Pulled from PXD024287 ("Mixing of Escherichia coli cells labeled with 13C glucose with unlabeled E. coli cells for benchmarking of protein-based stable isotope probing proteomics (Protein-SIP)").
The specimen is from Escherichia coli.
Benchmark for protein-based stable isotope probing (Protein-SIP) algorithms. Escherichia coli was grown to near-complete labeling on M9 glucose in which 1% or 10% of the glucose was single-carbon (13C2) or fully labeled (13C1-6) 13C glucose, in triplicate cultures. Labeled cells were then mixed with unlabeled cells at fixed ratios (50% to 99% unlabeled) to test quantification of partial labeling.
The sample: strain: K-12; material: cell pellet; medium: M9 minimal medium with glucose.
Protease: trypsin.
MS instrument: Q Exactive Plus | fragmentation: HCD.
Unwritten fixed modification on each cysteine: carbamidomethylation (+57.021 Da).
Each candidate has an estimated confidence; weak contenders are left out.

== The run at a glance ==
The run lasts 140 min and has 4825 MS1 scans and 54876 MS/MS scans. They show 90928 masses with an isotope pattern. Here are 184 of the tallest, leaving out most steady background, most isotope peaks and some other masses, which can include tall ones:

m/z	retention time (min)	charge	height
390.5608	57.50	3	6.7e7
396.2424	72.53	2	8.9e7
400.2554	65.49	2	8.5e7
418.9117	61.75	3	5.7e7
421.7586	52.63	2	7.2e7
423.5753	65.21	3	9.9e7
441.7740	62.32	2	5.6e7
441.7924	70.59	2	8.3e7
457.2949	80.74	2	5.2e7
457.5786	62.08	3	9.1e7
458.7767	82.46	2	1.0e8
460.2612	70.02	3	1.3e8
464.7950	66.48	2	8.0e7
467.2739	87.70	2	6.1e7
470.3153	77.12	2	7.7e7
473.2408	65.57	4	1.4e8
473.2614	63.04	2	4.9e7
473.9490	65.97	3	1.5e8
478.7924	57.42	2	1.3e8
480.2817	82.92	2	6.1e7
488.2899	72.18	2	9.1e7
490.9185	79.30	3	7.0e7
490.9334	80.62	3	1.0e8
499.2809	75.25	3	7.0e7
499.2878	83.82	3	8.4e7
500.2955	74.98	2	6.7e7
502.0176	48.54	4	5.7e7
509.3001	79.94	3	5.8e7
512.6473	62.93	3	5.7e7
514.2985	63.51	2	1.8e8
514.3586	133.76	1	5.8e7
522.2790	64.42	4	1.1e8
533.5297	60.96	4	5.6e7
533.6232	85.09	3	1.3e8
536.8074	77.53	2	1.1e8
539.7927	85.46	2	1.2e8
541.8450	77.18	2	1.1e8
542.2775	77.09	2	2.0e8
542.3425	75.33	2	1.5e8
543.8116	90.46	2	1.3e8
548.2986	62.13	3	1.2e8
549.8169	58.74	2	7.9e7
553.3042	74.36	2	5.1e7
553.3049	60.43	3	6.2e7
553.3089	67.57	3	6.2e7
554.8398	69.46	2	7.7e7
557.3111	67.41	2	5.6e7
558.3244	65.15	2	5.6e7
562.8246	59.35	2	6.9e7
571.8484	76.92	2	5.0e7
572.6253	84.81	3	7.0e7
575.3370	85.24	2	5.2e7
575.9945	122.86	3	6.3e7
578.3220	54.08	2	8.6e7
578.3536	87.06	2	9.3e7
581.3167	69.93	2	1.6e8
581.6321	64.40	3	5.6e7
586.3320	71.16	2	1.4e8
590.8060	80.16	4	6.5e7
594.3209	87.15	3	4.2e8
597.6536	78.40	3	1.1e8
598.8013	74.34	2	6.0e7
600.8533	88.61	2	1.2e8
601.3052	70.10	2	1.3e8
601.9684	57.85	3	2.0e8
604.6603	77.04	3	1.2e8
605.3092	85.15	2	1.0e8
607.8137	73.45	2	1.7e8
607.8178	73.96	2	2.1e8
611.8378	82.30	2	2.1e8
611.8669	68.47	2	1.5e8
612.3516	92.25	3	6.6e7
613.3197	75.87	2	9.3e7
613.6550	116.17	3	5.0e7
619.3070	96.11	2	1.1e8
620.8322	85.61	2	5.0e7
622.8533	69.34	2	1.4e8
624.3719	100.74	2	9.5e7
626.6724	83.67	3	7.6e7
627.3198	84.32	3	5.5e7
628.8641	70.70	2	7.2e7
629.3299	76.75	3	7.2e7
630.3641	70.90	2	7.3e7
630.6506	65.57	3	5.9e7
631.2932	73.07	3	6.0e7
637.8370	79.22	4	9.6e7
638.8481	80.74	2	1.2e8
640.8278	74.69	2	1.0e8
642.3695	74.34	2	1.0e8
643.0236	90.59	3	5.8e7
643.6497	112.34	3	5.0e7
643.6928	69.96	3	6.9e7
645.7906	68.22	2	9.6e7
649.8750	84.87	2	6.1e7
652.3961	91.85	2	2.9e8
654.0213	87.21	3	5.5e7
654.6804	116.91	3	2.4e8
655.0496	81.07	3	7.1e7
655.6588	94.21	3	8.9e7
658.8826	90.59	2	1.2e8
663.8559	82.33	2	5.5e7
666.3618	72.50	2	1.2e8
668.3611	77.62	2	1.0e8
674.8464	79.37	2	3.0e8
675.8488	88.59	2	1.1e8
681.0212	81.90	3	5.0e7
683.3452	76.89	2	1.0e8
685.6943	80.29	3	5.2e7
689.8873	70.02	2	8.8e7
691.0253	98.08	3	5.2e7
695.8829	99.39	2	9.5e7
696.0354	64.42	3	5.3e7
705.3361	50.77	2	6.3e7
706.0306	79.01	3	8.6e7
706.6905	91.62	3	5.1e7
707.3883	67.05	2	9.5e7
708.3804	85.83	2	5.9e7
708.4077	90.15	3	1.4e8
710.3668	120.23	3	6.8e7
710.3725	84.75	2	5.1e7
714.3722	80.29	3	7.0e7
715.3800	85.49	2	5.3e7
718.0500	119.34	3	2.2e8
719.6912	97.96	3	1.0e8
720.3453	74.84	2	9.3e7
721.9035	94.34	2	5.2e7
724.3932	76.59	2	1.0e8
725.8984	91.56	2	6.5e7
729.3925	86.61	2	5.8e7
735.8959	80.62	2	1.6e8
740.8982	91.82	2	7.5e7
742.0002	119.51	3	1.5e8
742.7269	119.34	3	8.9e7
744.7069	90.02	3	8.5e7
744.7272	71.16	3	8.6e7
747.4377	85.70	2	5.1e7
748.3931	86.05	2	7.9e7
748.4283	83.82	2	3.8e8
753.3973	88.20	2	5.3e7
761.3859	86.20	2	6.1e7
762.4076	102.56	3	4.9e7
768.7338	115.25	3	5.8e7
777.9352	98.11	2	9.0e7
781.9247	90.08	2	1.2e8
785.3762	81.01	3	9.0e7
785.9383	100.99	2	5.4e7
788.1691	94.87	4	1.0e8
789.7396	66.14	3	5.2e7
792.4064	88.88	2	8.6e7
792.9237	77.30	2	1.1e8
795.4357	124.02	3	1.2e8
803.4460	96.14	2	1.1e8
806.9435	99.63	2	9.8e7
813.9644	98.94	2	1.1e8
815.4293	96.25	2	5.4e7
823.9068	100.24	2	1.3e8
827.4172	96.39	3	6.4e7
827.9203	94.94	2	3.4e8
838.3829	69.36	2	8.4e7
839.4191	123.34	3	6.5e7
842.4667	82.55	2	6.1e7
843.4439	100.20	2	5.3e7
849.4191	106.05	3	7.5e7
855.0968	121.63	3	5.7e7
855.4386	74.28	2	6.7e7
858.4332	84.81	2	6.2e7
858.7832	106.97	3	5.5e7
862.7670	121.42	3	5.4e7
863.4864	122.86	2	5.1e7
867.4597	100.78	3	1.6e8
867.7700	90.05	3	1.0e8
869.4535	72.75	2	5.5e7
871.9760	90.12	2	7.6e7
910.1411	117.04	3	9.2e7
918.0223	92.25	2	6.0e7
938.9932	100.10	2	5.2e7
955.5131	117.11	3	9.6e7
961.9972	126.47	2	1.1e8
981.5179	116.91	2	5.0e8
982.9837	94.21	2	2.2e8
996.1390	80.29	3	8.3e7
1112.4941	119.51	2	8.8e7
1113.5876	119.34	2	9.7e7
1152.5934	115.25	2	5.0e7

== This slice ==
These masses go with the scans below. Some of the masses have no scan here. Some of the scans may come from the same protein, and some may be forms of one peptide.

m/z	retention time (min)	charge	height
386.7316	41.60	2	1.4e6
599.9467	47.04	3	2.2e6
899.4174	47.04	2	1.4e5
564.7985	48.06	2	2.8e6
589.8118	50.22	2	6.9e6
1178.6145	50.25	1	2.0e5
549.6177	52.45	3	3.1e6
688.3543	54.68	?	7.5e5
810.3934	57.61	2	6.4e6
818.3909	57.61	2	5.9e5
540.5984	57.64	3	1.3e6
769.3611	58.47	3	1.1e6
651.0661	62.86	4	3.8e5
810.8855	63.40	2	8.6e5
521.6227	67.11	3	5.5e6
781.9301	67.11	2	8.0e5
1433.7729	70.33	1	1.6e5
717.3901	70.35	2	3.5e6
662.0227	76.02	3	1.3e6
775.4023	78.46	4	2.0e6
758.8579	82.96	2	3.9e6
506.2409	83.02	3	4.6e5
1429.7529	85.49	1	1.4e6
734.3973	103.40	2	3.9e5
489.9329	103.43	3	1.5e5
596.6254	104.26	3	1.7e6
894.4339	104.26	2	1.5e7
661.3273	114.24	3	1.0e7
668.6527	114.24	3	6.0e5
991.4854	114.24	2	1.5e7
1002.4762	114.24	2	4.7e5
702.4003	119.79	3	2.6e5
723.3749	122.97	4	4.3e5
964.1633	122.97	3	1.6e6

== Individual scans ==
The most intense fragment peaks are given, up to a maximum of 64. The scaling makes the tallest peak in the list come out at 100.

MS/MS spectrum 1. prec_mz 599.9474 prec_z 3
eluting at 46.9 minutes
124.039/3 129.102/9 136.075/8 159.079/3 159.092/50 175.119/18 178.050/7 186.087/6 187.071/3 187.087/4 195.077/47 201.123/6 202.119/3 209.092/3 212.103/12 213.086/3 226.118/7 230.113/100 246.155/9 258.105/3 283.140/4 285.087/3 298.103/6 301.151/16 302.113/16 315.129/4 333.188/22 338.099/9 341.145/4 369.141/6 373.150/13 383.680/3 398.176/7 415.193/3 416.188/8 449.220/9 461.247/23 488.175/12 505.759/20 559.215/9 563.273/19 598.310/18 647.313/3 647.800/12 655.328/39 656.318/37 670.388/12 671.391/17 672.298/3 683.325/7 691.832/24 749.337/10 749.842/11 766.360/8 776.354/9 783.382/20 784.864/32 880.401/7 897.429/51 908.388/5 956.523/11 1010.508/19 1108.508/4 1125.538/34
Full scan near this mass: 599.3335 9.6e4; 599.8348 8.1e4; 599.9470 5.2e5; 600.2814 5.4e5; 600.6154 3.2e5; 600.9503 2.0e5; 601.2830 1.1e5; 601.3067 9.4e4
Proposed peptides:
1) TQADAWDINQGHQSAR (prob. 99%)
From: Ferrienterobactin receptor (fepA, P05825)
Matched peaks: 230.11 b2; 897.43 y8; 159.09 imm(W); 655.33 y6; 656.32 y11^2; 1125.54 y10; 784.86 y14^2; 691.83 y12^2; 461.25 y4; 333.19 y3; 783.38 y7; 505.76 y9^2; 1010.51 y9; 563.27 y10^2; 175.12 y1; 598.31 y5; 302.11 int WD; 301.15 b3; 373.15 int DAW; 212.10 b2-H2O; 647.80 y11-NH3^2; 488.18 int DAWD; 776.35 y14-NH3^2; 449.22 y8^2; 246.16 y2; 766.36 y7-NH3; 683.33 y12-NH3^2; 880.40 y8-NH3; 186.09 int QG; 283.14 b3-H2O; 1108.51 y10-NH3; 315.13 int QAD; 187.07 int AD; 202.12 a2; 213.09 b2-NH3; 647.31 y11-H2O^2; 383.68 y7-NH3^2

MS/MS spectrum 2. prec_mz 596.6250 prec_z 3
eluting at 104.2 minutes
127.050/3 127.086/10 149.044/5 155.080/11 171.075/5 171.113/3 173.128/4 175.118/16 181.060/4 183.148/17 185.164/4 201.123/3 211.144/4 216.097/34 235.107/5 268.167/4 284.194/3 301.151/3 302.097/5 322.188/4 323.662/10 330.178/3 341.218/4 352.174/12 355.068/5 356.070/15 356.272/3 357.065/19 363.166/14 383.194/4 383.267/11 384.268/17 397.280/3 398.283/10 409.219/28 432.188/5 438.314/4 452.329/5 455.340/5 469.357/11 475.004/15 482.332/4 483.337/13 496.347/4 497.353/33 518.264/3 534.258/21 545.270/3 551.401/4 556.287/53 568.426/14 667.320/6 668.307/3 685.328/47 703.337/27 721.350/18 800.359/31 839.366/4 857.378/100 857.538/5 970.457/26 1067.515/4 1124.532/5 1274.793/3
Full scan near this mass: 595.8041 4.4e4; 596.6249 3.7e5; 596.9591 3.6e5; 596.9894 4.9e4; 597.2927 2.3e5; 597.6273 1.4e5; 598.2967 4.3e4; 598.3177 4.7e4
Proposed peptides:
1) TNFSLTGPLGDEFSFR (prob. 99%)
From: Ferrienterobactin receptor (fepA, P05825)
Matched peaks: 857.38 y7; 556.29 y4; 685.33 y5; 216.10 b2; 800.36 y6; 409.22 y3; 703.34 b7-H2O; 970.46 y8; 534.26 y9^2; 721.35 b7; 183.15 int PL-CO; 175.12 y1; 363.17 b3; 155.08 int GP; 127.09 int GP-CO; 667.32 y5-H2O; 432.19 b4-H2O; 302.10 int GDE; 235.11 int FS; 1124.53 y10; 268.17 int GPL; 173.13 int SL-CO; 322.19 y2; 383.19 int PLGD; 1067.52 y9; 211.14 int PL; 839.37 y7-H2O; 171.11 int LG; 545.27 b5-H2O; 668.31 y5-NH3; 201.12 int SL

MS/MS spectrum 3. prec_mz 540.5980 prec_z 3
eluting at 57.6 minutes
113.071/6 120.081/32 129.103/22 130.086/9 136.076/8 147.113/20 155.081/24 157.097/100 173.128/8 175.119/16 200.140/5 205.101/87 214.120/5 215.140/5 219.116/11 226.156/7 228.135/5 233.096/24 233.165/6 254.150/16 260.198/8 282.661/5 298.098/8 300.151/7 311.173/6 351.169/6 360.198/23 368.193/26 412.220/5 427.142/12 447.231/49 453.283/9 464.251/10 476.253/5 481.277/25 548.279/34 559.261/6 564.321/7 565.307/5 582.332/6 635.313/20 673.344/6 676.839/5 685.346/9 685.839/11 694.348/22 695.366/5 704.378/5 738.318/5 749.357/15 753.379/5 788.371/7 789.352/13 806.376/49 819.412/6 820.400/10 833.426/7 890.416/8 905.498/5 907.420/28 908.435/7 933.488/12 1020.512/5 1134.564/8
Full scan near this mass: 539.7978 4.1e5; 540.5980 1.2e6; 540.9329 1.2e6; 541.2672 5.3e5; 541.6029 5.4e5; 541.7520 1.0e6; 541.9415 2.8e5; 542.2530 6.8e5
Proposed peptides:
1) TMPGVNLTGNSTSGQR (prob. 99%)
From: Ferrienterobactin receptor (fepA, P05825)
Matched peaks: 157.10 int GV; 205.10 a2; 447.23 y4; 806.38 y8; 548.28 y5; 907.42 y9; 368.19 int PGVN; 481.28 int PGVNL; 155.08 int PG; 233.10 b2; 360.20 y3; 129.10 int GV-CO; 694.35 y14^2; 635.31 y6; 254.15 int PGV; 175.12 y1; 749.36 y7; 789.35 y8-NH3; 685.84 y14-NH3^2; 685.35 y14-H2O^2; 1134.56 y11; 788.37 y8-H2O; 559.26 y11-NH3^2; 1020.51 y10; 228.14 int NL; 695.37 b7-H2O; 214.12 int VN; 200.14 int NL-CO; 215.14 int LT

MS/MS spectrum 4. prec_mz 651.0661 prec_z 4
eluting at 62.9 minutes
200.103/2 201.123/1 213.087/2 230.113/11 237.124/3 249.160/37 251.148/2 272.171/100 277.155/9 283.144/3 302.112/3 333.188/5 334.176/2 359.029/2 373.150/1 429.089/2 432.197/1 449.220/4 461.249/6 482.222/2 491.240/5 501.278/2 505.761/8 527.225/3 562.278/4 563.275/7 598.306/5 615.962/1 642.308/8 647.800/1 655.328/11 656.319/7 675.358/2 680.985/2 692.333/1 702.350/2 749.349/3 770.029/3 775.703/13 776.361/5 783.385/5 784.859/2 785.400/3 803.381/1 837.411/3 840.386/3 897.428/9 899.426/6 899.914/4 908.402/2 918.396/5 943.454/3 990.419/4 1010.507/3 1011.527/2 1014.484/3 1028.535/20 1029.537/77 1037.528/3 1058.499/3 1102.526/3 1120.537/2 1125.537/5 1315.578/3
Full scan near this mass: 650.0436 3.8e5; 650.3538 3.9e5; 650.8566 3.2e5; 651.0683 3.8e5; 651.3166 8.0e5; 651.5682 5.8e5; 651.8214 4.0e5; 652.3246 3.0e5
Against scan 1, this peptide measures about 803.41 Da heavier. Shared peaks include that scan's y8, y8^2, y9, y9^2, y10, y10^2, y11^2 and y14^2.
Proposed peptides:
1) LYGNLDKTQADAWDINQGHQSAR (prob. 99%)
From: Ferrienterobactin receptor (fepA, P05825)
Matched peaks: 249.16 a2; 775.70 y21^3; 655.33 y6; 897.43 y8; 277.16 b2; 505.76 y9^2; 563.28 y10^2; 656.32 y11^2; 461.25 y4; 899.43 y16^2; 783.39 y7; 333.19 y3; 776.36 y14-NH3^2; 598.31 y5; 1125.54 y10; 449.22 y8^2; 1010.51 y9; 749.35 y13^2; 840.39 y15-NH3^2; 784.86 y14^2; 334.18 b3; 680.99 y18^3; 373.15 int DAW; 647.80 y11-NH3^2

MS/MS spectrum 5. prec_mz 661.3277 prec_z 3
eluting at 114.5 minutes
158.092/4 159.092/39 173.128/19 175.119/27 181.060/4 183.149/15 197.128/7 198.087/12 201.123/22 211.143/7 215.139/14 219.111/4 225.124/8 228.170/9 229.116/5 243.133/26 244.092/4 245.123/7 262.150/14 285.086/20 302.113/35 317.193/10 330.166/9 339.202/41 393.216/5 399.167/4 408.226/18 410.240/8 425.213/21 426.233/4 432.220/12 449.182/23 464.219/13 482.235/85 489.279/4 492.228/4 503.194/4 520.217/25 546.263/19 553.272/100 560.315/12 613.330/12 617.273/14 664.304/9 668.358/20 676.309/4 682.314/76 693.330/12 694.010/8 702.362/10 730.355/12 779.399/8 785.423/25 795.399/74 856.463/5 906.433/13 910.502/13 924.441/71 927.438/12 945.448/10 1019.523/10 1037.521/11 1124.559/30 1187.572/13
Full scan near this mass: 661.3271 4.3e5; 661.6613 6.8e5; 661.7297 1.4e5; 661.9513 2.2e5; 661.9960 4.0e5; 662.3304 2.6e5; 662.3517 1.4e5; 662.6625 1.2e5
Proposed peptides:
1) WDFAPLQSLELEAGYSR (prob. 99%)
From: Ferrienterobactin receptor (fepA, P05825)
Matched peaks: 553.27 y5; 482.24 y4; 682.31 y6; 795.40 y7; 924.44 y8; 339.20 int PLQ; 159.09 imm(W); 302.11 b2; 1124.56 y10; 175.12 y1; 243.13 int LE; 520.22 b4; 449.18 b3; 201.12 int SL; 425.21 y3; 668.36 int PLQSLE; 173.13 int SL-CO; 183.15 int PL-CO; 215.14 int LE-CO; 262.15 y2; 617.27 b5; 906.43 y8-H2O; 1187.57 b10; 730.36 b6; 927.44 b8-H2O; 1037.52 y9; 945.45 b8; 1019.52 y9-H2O; 702.36 a6; 664.30 y6-H2O; 330.17 int SLE; 225.12 int LE-H2O; 410.24 int APLQ; 211.14 int PL; 245.12 y2-NH3; 426.23 int PLQS; 158.09 y1-NH3; 219.11 int FA

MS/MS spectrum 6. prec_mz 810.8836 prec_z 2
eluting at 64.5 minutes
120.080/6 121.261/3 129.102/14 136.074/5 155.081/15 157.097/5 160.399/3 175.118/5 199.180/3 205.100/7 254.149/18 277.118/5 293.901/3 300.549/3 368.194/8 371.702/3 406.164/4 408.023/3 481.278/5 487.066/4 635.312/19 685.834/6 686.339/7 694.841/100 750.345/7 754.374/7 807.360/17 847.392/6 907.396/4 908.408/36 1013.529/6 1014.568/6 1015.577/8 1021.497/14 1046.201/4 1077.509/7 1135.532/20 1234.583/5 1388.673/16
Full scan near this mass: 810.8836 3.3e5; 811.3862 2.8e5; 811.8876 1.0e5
Compared with scan 3, this peptide measures about 0.98 Da heavier. Recurring here: that scan's y1 and y6. Shifted by that mass: scan 3's y7 to 750.35, y8 to 807.36, y9 to 908.41, y10 to 1021.50, y11 to 1135.53.
Proposed peptides:
1) TMPGVNLTGN(+0.98)STSGQR (prob. 98%)
From: Ferrienterobactin receptor (fepA, P05825)
Matched peaks: 694.84 y14^2; 908.41 y9; 1135.53 y11; 635.31 y6; 254.15 int PGV; 807.36 y8; 1388.67 y14; 155.08 int PG; 129.10 int GV-CO; 1021.50 y10; 368.19 int PGVN; 750.35 y7; 686.34 y14-H2O^2 13C; 205.10 a2; 685.83 y14-H2O^2; 175.12 y1; 157.10 int GV; 481.28 int PGVNL

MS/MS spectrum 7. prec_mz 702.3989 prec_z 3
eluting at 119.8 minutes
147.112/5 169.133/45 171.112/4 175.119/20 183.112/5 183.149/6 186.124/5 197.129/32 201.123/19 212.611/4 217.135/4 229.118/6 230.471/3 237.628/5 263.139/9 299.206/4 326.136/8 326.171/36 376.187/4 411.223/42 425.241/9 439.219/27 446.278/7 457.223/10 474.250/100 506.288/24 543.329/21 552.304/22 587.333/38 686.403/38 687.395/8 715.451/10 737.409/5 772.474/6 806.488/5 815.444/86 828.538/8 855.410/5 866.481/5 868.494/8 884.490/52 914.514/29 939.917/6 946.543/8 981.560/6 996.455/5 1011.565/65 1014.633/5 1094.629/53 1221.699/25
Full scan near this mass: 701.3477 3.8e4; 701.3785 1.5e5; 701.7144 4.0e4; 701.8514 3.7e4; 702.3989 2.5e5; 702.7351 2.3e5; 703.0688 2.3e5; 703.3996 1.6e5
Proposed peptides:
1) (-17.03)-QVDILGKFPLPVEVIPMAR (prob. 99%)
From: Ribose-5-phosphate isomerase A (rpiA, P0A7Z2)
Matched peaks: 474.25 y4; 815.44 y7; 1011.57 y9; 1094.63 b10; 884.49 b8; 169.13 int PV-CO; 411.22 a4; 587.33 y5; 686.40 y6; 326.17 int PVE; 197.13 int PV; 914.51 y8; 439.22 b4; 1221.70 y11; 506.29 y9^2; 552.30 b5; 175.12 y1; 457.22 y4-NH3; 425.24 int PVEV; 326.14 b3; 446.28 int LGKF; 229.12 y4-NH3^2; 183.11 a2; 866.48 b8-H2O; 237.63 y4^2; 186.12 int GK; 171.11 int LG; 299.21 int LGK

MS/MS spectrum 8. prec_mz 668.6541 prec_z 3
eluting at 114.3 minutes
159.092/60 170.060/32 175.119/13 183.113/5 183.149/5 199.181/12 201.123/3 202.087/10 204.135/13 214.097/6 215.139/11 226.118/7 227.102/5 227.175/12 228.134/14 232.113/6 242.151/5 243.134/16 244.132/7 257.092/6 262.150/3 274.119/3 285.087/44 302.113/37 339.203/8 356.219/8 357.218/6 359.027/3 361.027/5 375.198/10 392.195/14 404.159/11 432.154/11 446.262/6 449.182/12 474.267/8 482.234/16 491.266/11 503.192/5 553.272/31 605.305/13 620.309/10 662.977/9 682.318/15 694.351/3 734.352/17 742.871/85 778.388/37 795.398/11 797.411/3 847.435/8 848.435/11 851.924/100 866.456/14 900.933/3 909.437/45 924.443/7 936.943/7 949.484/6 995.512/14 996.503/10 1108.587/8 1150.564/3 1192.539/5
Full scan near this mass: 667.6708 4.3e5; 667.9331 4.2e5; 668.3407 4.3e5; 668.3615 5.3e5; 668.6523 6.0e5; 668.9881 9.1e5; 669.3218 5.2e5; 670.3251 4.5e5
Compared with scan 5, the neutral mass is about 21.98 Da heavier. Recurring here: scan 5's b2, b3, y1, y2, y4, y5, y6 and y7.
Proposed peptides:
1) WDFAPLQSLELEAGYSR with a sodium ion in place of a proton (+21.982 Da); the site is not settled (prob. 90%)
From: Ferrienterobactin receptor (fepA, P05825)
Matched peaks: 851.92 y15^2; 742.87 y13^2; 159.09 imm(W); 909.44 y16^2; 778.39 y14^2; 302.11 b2; 553.27 y5; 734.35 y13-NH3^2; 482.23 y4; 243.13 int LE; 682.32 y6; 175.12 y1; 449.18 b3; 215.14 int LE-CO; 795.40 y7; 662.98 precursor-NH3^3; 339.20 int PLQ; 1192.54 b10-NH3; 183.11 int SL-H2O; 242.15 int LQ; 262.15 y2; 274.12 a2; 201.12 int SL; 694.35 y12^2

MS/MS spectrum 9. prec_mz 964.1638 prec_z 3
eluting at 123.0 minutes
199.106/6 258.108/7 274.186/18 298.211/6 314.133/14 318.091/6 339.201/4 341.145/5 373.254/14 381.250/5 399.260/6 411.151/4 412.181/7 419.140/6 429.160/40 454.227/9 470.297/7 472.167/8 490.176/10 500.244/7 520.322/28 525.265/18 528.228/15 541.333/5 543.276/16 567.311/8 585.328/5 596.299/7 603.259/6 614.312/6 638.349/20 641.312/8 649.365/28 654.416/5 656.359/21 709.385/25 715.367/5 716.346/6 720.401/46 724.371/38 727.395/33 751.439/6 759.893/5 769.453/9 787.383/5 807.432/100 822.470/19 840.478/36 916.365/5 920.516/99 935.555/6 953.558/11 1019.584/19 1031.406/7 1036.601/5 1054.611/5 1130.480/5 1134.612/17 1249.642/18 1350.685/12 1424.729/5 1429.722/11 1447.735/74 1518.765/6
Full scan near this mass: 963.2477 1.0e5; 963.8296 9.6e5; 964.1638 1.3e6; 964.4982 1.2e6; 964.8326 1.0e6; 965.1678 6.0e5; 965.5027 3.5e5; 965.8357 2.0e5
Proposed peptides:
1) ADAATLLALLTSDDAPTDDVLSAEFVVR as its M+1 isotope (prob. 99%)
From: Multiphosphoryl transfer protein (fruB, P69812)
Matched peaks: 807.43 y7; 920.52 y8; 1447.74 y13; 720.40 y6; 429.16 int PTDD; 724.37 y13^2; 840.48 b9; 727.40 b8; 649.37 y5; 520.32 y4; 709.39 b8-H2O; 656.36 b7; 638.35 b7-H2O; 822.47 b9-H2O; 1019.58 y9; 274.19 y2; 1249.64 y11; 525.27 b6-H2O; 1134.61 y10; 543.28 b6; 528.23 int PTDDV; 373.25 y3; 314.13 int PTD; 1350.69 y12; 953.56 b10; 1429.72 y13-H2O; 641.31 int PTDDVL; 258.11 b3; 412.18 b5-H2O; 935.56 b10-H2O; 318.09 int SDD; 298.21 int LLA; 419.14 int TSDD; 399.26 int ATLL; 1518.77 y14; 199.11 int PT; 1424.73 b15-H2O; 715.37 y13-H2O^2; 1054.61 b11; 1036.60 b11-H2O; 759.89 y14^2

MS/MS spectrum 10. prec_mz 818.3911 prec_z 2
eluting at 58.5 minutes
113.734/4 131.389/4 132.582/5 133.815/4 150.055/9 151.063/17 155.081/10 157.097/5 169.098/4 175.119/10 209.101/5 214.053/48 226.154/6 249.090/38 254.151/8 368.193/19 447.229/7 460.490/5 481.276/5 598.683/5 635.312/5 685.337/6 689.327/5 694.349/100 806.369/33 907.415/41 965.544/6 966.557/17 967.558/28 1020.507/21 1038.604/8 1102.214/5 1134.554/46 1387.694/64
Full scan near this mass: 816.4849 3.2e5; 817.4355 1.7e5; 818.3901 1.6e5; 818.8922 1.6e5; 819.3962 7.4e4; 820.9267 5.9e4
Compared with scan 3, this peptide measures about 16.00 Da heavier. Recurring here: that scan's y1, y4, y6, y8, y9, y10, y11 and y14^2. Moved by the same mass: scan 3's b2 to 249.09.
Proposed peptides:
1) TM(+15.99)PGVNLTGNSTSGQR (prob. 99%)
From: Ferrienterobactin receptor (fepA, P05825)
Matched peaks: 694.35 y14^2; 1387.69 y14; 1134.55 y11; 907.42 y9; 249.09 b2; 806.37 y8; 1020.51 y10; 368.19 int PGVN; 155.08 int PG; 175.12 y1; 254.15 int PGV; 447.23 y4; 685.34 y14-H2O^2; 481.28 int PGVNL; 635.31 y6; 157.10 int GV

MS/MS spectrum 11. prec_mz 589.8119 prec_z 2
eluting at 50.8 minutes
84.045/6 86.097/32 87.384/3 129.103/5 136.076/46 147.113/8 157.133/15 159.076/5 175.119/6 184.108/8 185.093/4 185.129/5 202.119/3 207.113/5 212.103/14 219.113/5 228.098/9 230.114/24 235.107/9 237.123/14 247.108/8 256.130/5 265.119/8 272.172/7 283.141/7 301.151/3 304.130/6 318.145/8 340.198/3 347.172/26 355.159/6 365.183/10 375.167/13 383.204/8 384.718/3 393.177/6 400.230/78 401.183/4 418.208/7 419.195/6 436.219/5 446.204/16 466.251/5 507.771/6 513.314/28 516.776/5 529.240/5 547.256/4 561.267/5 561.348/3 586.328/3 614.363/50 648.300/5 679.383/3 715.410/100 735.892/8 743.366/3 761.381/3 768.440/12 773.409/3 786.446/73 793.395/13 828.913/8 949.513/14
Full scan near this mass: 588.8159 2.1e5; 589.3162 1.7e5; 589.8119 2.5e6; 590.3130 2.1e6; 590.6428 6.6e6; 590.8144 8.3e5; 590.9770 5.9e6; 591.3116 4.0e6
Proposed peptides:
1) AGTYATTLPAGR (prob. 99%)
From: Ferrienterobactin receptor (fepA, P05825)
Matched peaks: 715.41 y7; 400.23 y4; 786.45 y8; 614.36 y6; 136.08 imm(Y); 86.10 imm(L/I); 513.31 y5; 230.11 b3; 446.20 b5-H2O; 949.51 y9; 212.10 b3-H2O; 237.12 int TY-CO; 375.17 b4-H2O; 768.44 y8-H2O; 365.18 a4; 235.11 int YA; 383.20 y4-NH3; 265.12 int TY; 247.11 int TY-H2O; 393.18 b4; 175.12 y1; 466.25 y9-H2O^2; 207.11 int YA-CO; 648.30 b7-H2O; 159.08 int GT; 516.78 y10-H2O^2; 547.26 b6-H2O; 761.38 b8-H2O; 202.12 a3; 384.72 y8-H2O^2

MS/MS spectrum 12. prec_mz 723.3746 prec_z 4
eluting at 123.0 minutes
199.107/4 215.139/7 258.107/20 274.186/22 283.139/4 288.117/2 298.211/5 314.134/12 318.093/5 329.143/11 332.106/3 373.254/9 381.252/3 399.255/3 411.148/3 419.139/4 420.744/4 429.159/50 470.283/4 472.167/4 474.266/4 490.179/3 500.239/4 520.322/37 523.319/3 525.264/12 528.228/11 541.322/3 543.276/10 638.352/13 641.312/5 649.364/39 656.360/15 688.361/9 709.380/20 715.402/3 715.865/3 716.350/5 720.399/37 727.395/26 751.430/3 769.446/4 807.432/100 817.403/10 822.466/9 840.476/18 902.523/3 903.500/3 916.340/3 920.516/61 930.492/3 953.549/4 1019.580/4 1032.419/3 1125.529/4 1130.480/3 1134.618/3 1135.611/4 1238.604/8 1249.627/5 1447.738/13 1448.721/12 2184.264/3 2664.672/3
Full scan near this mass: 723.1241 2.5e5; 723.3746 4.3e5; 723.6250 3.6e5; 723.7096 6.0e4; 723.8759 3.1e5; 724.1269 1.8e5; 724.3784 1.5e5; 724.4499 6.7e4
Proposed peptides:
1) ADAATLLALLTSDDAPTDDVLSAEFVVR as its M+1 isotope (prob. 99%)
From: Multiphosphoryl transfer protein (fruB, P69812)
Matched peaks: 807.43 y7; 920.52 y8; 429.16 int PTDD; 649.36 y5; 720.40 y6; 520.32 y4; 727.40 b8; 274.19 y2; 258.11 b3; 709.38 b8-H2O; 840.48 b9; 656.36 b7; 638.35 b7-H2O; 1447.74 y13; 525.26 b6-H2O; 314.13 int PTD; 329.14 b4; 528.23 int PTDDV; 543.28 b6; 817.40 y15^2; 822.47 b9-H2O; 373.25 y3; 215.14 int TL; 318.09 int SDD; 298.21 int LLA; 641.31 int PTDDVL; 1249.63 y11; 419.14 int TSDD; 1019.58 y9; 199.11 int PT; 1134.62 y10; 715.87 y13-NH3^2; 332.11 int TDD; 288.12 int SAE

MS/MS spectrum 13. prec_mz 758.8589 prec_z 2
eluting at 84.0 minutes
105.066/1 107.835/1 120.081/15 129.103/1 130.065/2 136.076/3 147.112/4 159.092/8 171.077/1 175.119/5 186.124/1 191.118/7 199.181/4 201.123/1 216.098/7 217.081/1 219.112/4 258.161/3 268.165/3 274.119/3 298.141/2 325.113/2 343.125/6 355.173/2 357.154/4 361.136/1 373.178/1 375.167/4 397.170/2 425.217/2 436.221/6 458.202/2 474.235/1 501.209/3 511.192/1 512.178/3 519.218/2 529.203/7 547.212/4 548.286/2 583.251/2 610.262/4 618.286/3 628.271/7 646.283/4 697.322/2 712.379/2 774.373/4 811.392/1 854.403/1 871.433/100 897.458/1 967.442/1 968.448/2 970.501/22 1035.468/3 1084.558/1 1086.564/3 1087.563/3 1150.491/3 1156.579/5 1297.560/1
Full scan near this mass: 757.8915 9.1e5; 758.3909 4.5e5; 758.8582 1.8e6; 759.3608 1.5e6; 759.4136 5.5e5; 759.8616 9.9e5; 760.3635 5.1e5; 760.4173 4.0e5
Proposed peptides:
1) GDTSWVPPEMIER (prob. 99%)
From: Ferrienterobactin receptor (fepA, P05825)
Matched peaks: 871.43 y7; 970.50 y8; 159.09 imm(W); 628.27 b6-H2O; 529.20 b5-H2O; 436.22 y7^2; 343.13 b4-H2O; 1156.58 y9; 175.12 y1; 547.21 b5; 357.15 int TSW-H2O; 646.28 b6; 375.17 int TSW; 774.37 y6; 274.12 int SW; 618.29 a6; 519.22 a5; 697.32 int PPEMIE; 548.29 y4; 854.40 y7-NH3; 361.14 b4; 474.24 int TSWV; 217.08 int DT

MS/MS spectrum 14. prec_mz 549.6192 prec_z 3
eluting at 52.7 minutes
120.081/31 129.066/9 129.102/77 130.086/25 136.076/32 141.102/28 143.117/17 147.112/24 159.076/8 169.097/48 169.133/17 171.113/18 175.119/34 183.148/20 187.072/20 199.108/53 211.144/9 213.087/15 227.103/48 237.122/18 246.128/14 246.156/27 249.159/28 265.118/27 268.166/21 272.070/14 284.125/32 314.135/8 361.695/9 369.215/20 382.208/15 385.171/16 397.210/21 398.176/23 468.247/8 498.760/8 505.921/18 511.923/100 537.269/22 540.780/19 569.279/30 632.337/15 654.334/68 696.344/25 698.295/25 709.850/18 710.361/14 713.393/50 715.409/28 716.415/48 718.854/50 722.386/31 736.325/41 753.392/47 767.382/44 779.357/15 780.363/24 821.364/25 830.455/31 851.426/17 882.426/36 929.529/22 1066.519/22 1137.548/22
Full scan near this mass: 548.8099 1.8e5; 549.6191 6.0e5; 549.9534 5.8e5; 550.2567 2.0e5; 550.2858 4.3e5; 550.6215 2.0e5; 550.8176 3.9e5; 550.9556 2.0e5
Proposed peptides:
1) IPEGLAGGTEGKFNEK (prob. 99%)
From: Ferrienterobactin receptor (fepA, P05825)
Matched peaks: 511.92 y15^3; 129.10 y1-H2O; 654.33 y13^2; 718.85 y14^2; 767.38 y15^2; 284.13 int PEG; 722.39 y6; 120.08 imm(F); 569.28 y11^2; 130.09 y1-NH3; 147.11 y1; 1066.52 y10; 1137.55 y11; 537.27 y4; 397.21 b4; 183.15 a2; 369.22 a4; 709.85 y14-H2O^2; 851.43 y7; 211.14 b2; 361.70 y6^2; 468.25 int PEGLA

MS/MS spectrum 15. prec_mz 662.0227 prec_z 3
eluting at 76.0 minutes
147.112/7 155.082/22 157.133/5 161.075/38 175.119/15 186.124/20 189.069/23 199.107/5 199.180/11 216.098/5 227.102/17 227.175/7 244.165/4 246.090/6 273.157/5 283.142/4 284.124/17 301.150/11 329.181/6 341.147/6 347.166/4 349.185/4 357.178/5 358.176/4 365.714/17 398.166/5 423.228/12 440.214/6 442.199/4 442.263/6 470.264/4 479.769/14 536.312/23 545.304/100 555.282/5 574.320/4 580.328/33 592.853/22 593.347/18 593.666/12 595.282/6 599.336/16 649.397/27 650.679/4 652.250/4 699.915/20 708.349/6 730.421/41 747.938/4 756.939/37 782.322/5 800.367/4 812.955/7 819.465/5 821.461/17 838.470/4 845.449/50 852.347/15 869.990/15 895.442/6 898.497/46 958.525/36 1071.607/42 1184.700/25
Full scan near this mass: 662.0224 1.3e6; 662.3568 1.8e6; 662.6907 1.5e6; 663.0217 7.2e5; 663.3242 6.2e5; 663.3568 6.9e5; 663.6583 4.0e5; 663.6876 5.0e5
Proposed peptides:
1) GMGPENTLILIDGKPVSSR (prob. 99%)
From: Ferrienterobactin receptor (fepA, P05825)
Matched peaks: 545.30 y5; 845.45 y8; 898.50 y17^2; 1071.61 y10; 730.42 y7; 161.08 a2; 756.94 y14^2; 958.53 y9; 580.33 y16^3; 649.40 y12^2; 1184.70 y11; 189.07 b2; 536.31 y10^2; 155.08 int GP; 592.85 y11^2; 699.92 y13^2; 186.12 int GK; 284.12 int GPE; 227.10 int PE; 365.71 y7^2; 821.46 y15^2; 599.34 y17^3; 869.99 y16^2; 175.12 y1; 479.77 y9^2; 423.23 y8^2; 301.15 int DGK; 199.18 int LI-CO; 227.18 int LI; 812.96 y15-NH3^2; 442.26 int NTLI; 895.44 b9-H2O; 329.18 int NTL; 246.09 b3; 341.15 int PEN; 199.11 int PE-CO; 398.17 int GPEN; 273.16 y5^2; 216.10 int NT; 800.37 b8; 747.94 y14-H2O^2; 349.19 y3

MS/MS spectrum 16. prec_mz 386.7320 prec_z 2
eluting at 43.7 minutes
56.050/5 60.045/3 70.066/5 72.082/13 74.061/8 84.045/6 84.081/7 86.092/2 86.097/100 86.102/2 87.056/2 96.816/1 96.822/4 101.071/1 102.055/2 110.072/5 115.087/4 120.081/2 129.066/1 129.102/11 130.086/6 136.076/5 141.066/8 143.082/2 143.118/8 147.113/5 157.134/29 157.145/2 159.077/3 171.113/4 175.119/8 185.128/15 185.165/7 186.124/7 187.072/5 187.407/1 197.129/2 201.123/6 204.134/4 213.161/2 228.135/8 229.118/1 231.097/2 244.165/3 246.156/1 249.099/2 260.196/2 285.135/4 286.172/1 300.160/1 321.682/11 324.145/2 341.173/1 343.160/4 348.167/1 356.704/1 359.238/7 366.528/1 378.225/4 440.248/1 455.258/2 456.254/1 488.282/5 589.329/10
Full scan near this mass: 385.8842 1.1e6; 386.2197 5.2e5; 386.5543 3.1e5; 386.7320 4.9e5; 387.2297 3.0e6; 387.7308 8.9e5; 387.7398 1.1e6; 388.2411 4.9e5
Proposed peptides:
1) QVDILGK (prob. 95%)
From: Ribose-5-phosphate isomerase A (rpiA, P0A7Z2)
Matched peaks: 86.10 imm(L/I); 72.08 imm(V); 129.10 y1-H2O; 228.14 b2; 186.12 y2-H2O; 84.08 imm(K-NH3); 130.09 y1-NH3; 84.05 imm(Q-NH3); 147.11 y1; 378.23 precursor-NH3^2; 343.16 b3; 204.13 y2; 456.25 b4; 101.07 a1

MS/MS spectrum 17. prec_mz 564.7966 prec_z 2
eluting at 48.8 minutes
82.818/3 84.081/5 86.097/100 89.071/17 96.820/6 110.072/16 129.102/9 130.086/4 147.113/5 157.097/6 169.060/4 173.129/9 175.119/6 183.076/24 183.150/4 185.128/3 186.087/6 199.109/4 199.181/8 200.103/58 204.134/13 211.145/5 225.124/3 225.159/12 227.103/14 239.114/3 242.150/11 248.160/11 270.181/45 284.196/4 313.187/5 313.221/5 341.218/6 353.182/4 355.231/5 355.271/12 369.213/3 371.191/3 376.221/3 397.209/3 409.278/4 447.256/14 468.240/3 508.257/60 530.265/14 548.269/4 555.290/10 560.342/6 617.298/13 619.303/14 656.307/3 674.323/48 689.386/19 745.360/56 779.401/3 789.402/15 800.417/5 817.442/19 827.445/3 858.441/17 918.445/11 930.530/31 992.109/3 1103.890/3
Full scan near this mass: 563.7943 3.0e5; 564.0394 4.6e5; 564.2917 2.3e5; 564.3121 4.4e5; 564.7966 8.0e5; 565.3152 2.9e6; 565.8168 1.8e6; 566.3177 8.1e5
Relative to scan 14, the neutral mass is about 518.26 Da lighter. Recurring here: that scan's b2, b4 and y1. Moved by the same mass, divided by the ion's charge: scan 14's y6 to 204.13 (y2 here), y10 to 548.27 (y6 here), y11 to 619.30 (y7 here), y15^2 to 508.26 (y11^2 here).
Proposed peptides:
1) IPEGLAGGTEGK (prob. 99%)
From: Ferrienterobactin receptor (fepA, P05825)
Matched peaks: 86.10 imm(L/I); 508.26 y11^2; 619.30 y7; 204.13 y2; 242.15 int GLA; 129.10 y1-H2O; 186.09 int AGG; 147.11 y1; 211.15 b2; 84.08 imm(K-NH3); 548.27 y6; 130.09 y1-NH3; 183.15 a2; 397.21 b4; 369.21 a4; 371.19 int EGLA
Further peaks fit a co-eluting peptide: AQLQEIAQTK, 2+, precursor 565.32. Ions: 200.10 b2; 248.16 y2; 313.19 b3; 376.22 y3; 447.26 y4; 560.34 y5; 689.39 y6; 817.44 y7; 930.53 y8

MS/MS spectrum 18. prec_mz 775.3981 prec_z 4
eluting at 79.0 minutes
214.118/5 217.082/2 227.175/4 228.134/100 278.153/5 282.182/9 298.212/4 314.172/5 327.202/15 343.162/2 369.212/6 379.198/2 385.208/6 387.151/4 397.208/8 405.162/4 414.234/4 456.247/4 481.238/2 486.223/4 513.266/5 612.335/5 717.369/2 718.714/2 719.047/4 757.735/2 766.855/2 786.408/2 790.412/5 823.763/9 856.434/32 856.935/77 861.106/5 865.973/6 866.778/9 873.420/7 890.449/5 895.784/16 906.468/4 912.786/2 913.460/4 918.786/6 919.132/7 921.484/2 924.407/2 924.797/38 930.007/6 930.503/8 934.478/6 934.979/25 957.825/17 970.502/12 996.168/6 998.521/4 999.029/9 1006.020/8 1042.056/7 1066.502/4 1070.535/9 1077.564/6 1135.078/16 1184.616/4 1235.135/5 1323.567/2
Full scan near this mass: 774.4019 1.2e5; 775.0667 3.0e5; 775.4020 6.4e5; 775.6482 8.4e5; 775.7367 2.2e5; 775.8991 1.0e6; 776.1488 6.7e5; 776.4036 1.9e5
Proposed peptides:
1) LNVSSETVDASHQALLQYIRPGAQNQMK (prob. 99%)
From: Protein TraE (traE, P08322)
Matched peaks: 228.13 b2; 924.80 y25^3; 957.83 y26^3; 895.78 y24^3; 1135.08 y20^2; 327.20 b3; 866.78 y23^3; 823.76 y22^3; 999.03 y17^2 13C; 930.50 y16^2 13C; 397.21 b4-NH3; 1042.06 y18^2; 873.42 y8; 1077.56 y19^2; 930.01 y16^2; 865.97 y15^2; 214.12 int NV; 278.15 y2; 1235.14 y22^2; 227.18 int LL; 298.21 int ALL; 1184.62 y21^2; 719.05 y19^3 13C; 414.23 b4; 998.52 y17^2; 405.16 int SSET; 921.48 y16-NH3^2; 718.71 y19^3; 217.08 int SE; 717.37 y12^2

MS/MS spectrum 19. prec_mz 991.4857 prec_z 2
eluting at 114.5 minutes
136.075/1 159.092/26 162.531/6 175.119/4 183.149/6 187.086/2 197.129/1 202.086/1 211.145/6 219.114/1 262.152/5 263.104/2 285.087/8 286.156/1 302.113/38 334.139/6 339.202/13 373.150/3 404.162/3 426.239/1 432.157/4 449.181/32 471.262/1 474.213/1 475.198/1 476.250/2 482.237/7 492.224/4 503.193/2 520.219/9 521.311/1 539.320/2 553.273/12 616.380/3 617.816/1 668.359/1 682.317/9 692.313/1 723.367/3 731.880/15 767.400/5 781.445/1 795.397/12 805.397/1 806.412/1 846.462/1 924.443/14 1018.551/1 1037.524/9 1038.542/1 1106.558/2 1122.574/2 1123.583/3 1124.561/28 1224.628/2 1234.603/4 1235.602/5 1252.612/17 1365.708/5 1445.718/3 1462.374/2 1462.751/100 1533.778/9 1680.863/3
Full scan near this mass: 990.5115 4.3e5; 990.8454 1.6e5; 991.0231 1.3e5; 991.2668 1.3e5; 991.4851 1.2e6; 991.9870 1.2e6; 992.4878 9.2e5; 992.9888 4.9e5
Same neutral mass as scan 5, at another charge and at about the same time. Recurring here: that scan's y2, y4, y5, y6, y7, y8, y9 and y10.
Proposed peptides:
1) WDFAPLQSLELEAGYSR (prob. 99%)
From: Ferrienterobactin receptor (fepA, P05825)
Matched peaks: 1462.75 y13; 302.11 b2; 449.18 b3; 1124.56 y10; 159.09 imm(W); 1252.61 y11; 731.88 y13^2; 924.44 y8; 339.20 int PLQ; 553.27 y5; 795.40 y7; 1037.52 y9; 682.32 y6; 520.22 b4; 1533.78 y14; 482.24 y4; 334.14 int DFA; 211.15 int PL; 183.15 int PL-CO; 1365.71 y12; 767.40 y14^2; 262.15 y2; 1235.60 y11-NH3; 175.12 y1; 492.22 a4; 1234.60 y11-H2O; 723.37 y13-NH3^2; 1680.86 y15; 1445.72 y13-NH3; 263.10 int DF; 539.32 int PLQSL; 1106.56 y10-H2O; 668.36 int PLQSLE; 136.08 imm(Y); 219.11 int FA

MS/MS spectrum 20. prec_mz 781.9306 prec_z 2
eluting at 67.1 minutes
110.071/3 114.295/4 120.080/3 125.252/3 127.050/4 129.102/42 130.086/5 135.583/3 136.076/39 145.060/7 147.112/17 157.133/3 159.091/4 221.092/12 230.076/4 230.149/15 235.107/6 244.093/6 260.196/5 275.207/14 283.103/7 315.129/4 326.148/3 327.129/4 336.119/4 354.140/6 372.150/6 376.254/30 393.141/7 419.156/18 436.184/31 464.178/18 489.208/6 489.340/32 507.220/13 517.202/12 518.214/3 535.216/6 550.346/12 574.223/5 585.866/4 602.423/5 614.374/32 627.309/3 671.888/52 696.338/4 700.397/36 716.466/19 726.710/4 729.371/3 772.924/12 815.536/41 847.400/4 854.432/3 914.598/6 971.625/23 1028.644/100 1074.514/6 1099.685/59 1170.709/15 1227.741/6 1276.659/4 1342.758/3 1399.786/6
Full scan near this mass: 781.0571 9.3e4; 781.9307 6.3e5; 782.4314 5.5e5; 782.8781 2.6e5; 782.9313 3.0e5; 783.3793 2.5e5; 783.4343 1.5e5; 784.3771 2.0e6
Proposed peptides:
1) YGN(+0.98)GAAGGVVNIITKK (prob. 99%)
From: Ferrienterobactin receptor (fepA, P05825)
Matched peaks: 1028.64 y10; 1099.69 y11; 671.89 y14^2; 129.10 y1-H2O; 815.54 y7; 136.08 imm(Y); 700.40 y15^2; 489.34 y4; 614.37 y13^2; 436.18 a5; 376.25 y3; 971.63 y9; 716.47 y6; 464.18 b5; 147.11 y1; 1170.71 y12; 230.15 int TK; 275.21 y2; 507.22 a6; 550.35 y11^2; 221.09 b2; 772.92 precursor-H2O^2; 517.20 b6-H2O; 393.14 b4; 244.09 int N(+0.98)GA; 1399.79 y15; 1074.51 b12; 914.60 y8; 535.22 b6; 1227.74 y13; 130.09 y1-NH3; 574.22 b7-H2O; 602.42 y5; 847.40 b10; 585.87 y12^2; 336.12 b3; 315.13 int N(+0.98)GAA; 230.08 int GN(+0.98)G; 1342.76 y14

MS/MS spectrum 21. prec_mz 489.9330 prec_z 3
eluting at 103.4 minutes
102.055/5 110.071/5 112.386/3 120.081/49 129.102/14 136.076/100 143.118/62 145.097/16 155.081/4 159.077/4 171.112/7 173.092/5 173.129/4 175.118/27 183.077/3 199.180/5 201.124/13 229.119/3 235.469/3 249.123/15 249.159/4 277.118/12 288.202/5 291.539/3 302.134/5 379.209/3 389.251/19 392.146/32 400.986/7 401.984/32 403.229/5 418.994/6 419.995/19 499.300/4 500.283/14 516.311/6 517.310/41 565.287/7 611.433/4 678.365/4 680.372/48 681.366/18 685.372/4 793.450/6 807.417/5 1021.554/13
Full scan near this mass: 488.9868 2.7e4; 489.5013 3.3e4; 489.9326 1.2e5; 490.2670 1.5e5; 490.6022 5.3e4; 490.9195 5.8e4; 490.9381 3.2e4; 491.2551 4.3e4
Proposed peptides:
1) AVFEDLLYQTIR (prob. 99%)
From: Flagellar basal-body rod protein FlgG (flgG, P0ABX7)
Matched peaks: 136.08 imm(Y); 143.12 a2; 120.08 imm(F); 680.37 y5; 517.31 y4; 392.15 int FED; 175.12 y1; 389.25 y3; 249.12 int FE-CO; 500.28 y4-NH3; 1021.55 y8; 201.12 int DL-CO; 277.12 int FE; 171.11 b2; 793.45 y6; 102.06 imm(E); 288.20 y2; 499.30 y4-H2O; 229.12 int DL

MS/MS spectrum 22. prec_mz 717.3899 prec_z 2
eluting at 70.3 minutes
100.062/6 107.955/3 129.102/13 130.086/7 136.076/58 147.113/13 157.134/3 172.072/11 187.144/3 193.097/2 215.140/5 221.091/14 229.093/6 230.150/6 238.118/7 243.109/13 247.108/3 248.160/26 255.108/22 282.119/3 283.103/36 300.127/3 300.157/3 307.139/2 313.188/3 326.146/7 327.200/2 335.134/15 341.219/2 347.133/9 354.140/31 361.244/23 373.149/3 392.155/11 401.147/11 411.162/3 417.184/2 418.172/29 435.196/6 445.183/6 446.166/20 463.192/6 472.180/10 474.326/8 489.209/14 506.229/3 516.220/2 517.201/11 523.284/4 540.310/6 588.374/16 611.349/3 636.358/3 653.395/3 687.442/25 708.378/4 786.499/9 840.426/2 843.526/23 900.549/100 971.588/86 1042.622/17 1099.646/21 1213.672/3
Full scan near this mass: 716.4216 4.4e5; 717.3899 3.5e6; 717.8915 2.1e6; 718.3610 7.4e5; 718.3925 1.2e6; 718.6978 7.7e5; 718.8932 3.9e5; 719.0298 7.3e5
Proposed peptides:
1) YGNGAAGGVVNIITK (prob. 99%)
From: Ferrienterobactin receptor (fepA, P05825)
Matched peaks: 900.55 y9; 971.59 y10; 136.08 imm(Y); 248.16 y2; 687.44 y6; 843.53 y8; 361.24 y3; 1099.65 y12; 446.17 b5-NH3; 1042.62 y11; 588.37 y5; 335.13 b3; 221.09 b2; 243.11 int NGA; 129.10 y1-H2O; 147.11 y1; 172.07 int GN; 392.16 b4; 517.20 b6-NH3; 786.50 y7; 474.33 y4; 130.09 y1-NH3; 229.09 int GNG; 435.20 a5; 230.15 y2-H2O; 463.19 b5; 445.18 b5-H2O; 215.14 int IT; 708.38 precursor-H2O^2; 187.14 int IT-CO; 300.13 int GNGA; 313.19 int VVN; 516.22 b6-H2O; 193.10 a2; 307.14 a3; 327.20 int VNI; 341.22 int NII

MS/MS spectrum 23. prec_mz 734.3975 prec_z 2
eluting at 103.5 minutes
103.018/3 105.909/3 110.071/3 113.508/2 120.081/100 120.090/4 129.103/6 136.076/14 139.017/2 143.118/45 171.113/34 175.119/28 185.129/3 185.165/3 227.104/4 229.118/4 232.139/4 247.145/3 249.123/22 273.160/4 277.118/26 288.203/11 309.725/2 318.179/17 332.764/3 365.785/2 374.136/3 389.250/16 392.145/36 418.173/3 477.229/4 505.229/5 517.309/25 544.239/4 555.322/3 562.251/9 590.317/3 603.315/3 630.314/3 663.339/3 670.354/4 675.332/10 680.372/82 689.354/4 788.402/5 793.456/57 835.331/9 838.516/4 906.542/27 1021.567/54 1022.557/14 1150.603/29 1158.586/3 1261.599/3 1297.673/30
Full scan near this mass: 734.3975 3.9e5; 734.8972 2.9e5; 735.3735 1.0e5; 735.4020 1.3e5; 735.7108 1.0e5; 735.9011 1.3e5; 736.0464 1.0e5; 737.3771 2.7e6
Same neutral mass as scan 21, in a different charge state and at about the same time. The peaks in common include that scan's b2, y1, y2, y3, y4, y5, y6 and y8.
Proposed peptides:
1) AVFEDLLYQTIR (prob. 99%)
From: Flagellar basal-body rod protein FlgG (flgG, P0ABX7)
Matched peaks: 120.08 imm(F); 680.37 y5; 793.46 y6; 1021.57 y8; 143.12 a2; 392.15 int FED; 171.11 b2; 1297.67 y10; 1150.60 y9; 175.12 y1; 906.54 y7; 277.12 int FE; 517.31 y4; 249.12 int FE-CO; 318.18 b3; 389.25 y3; 136.08 imm(Y); 288.20 y2; 675.33 b6; 562.25 b5; 505.23 int FEDL; 544.24 b5-H2O; 229.12 int DL; 374.14 int FED-H2O; 247.15 int VF; 663.34 y5-NH3

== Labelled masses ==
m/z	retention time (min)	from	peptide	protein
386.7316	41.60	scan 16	QVDILGK	rpiA
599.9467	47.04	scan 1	TQADAWDINQGHQSAR	fepA
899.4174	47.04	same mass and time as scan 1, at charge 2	TQADAWDINQGHQSAR	fepA
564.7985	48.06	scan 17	IPEGLAGGTEGK	fepA
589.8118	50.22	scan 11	AGTYATTLPAGR	fepA
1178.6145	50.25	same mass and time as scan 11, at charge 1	AGTYATTLPAGR	fepA
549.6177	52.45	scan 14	IPEGLAGGTEGKFNEK	fepA
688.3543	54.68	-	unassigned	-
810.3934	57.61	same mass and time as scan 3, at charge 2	TMPGVNLTGNSTSGQR	fepA
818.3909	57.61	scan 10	TM(+15.99)PGVNLTGNSTSGQR	fepA
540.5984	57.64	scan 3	TMPGVNLTGNSTSGQR	fepA
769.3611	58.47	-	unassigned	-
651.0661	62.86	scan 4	LYGNLDKTQADAWDINQGHQSAR	fepA
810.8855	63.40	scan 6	TMPGVNLTGN(+0.98)STSGQR	fepA
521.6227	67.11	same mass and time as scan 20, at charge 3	YGN(+0.98)GAAGGVVNIITKK	fepA
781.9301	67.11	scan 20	YGN(+0.98)GAAGGVVNIITKK	fepA
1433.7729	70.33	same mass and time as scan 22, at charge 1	YGNGAAGGVVNIITK	fepA
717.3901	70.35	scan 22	YGNGAAGGVVNIITK	fepA
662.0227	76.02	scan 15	GMGPENTLILIDGKPVSSR	fepA
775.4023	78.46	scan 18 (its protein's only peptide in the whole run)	LNVSSETVDASHQALLQYIRPGAQNQMK	traE (rests on one peptide)
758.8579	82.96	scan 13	GDTSWVPPEMIER	fepA
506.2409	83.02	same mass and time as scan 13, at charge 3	GDTSWVPPEMIER	fepA
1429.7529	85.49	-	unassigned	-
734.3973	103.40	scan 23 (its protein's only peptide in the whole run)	AVFEDLLYQTIR	flgG (rests on one peptide)
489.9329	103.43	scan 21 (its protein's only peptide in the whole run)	AVFEDLLYQTIR	flgG (rests on one peptide)
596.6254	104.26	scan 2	TNFSLTGPLGDEFSFR	fepA
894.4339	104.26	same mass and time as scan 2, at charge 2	TNFSLTGPLGDEFSFR	fepA
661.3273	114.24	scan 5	WDFAPLQSLELEAGYSR	fepA
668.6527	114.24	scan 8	WDFAPLQSLELEAGYSR with a sodium ion in place of a proton (+21.982 Da); the site is not settled	fepA
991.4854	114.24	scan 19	WDFAPLQSLELEAGYSR	fepA
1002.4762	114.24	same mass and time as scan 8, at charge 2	WDFAPLQSLELEAGYSR and a sodium ion in place of a proton (+21.982 Da), position not fixed by the fragments	fepA
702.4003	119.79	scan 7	(-17.03)-QVDILGKFPLPVEVIPMAR	rpiA
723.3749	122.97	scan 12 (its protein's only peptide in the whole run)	ADAATLLALLTSDDAPTDDVLSAEFVVR as its M+1 isotope	fruB (rests on one peptide)
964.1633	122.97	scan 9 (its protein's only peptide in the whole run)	ADAATLLALLTSDDAPTDDVLSAEFVVR as its M+1 isotope	fruB (rests on one peptide)

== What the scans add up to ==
- Scans 1, 2, 3, 4, 5, 6, 8, 10, 11, 13, 14, 15, 17, 19, 20 and 22: 12 peptides of Ferrienterobactin receptor (fepA, P05825). These scans cover residues 73-88, 98-116, 131-143, 155-170, 197-247, 261-277 and 339-354 of its 746 residues.
- Scans 7 and 16: 2 peptides of Ribose-5-phosphate isomerase A (rpiA, P0A7Z2). These scans cover residues 122-140 of its 219 residues.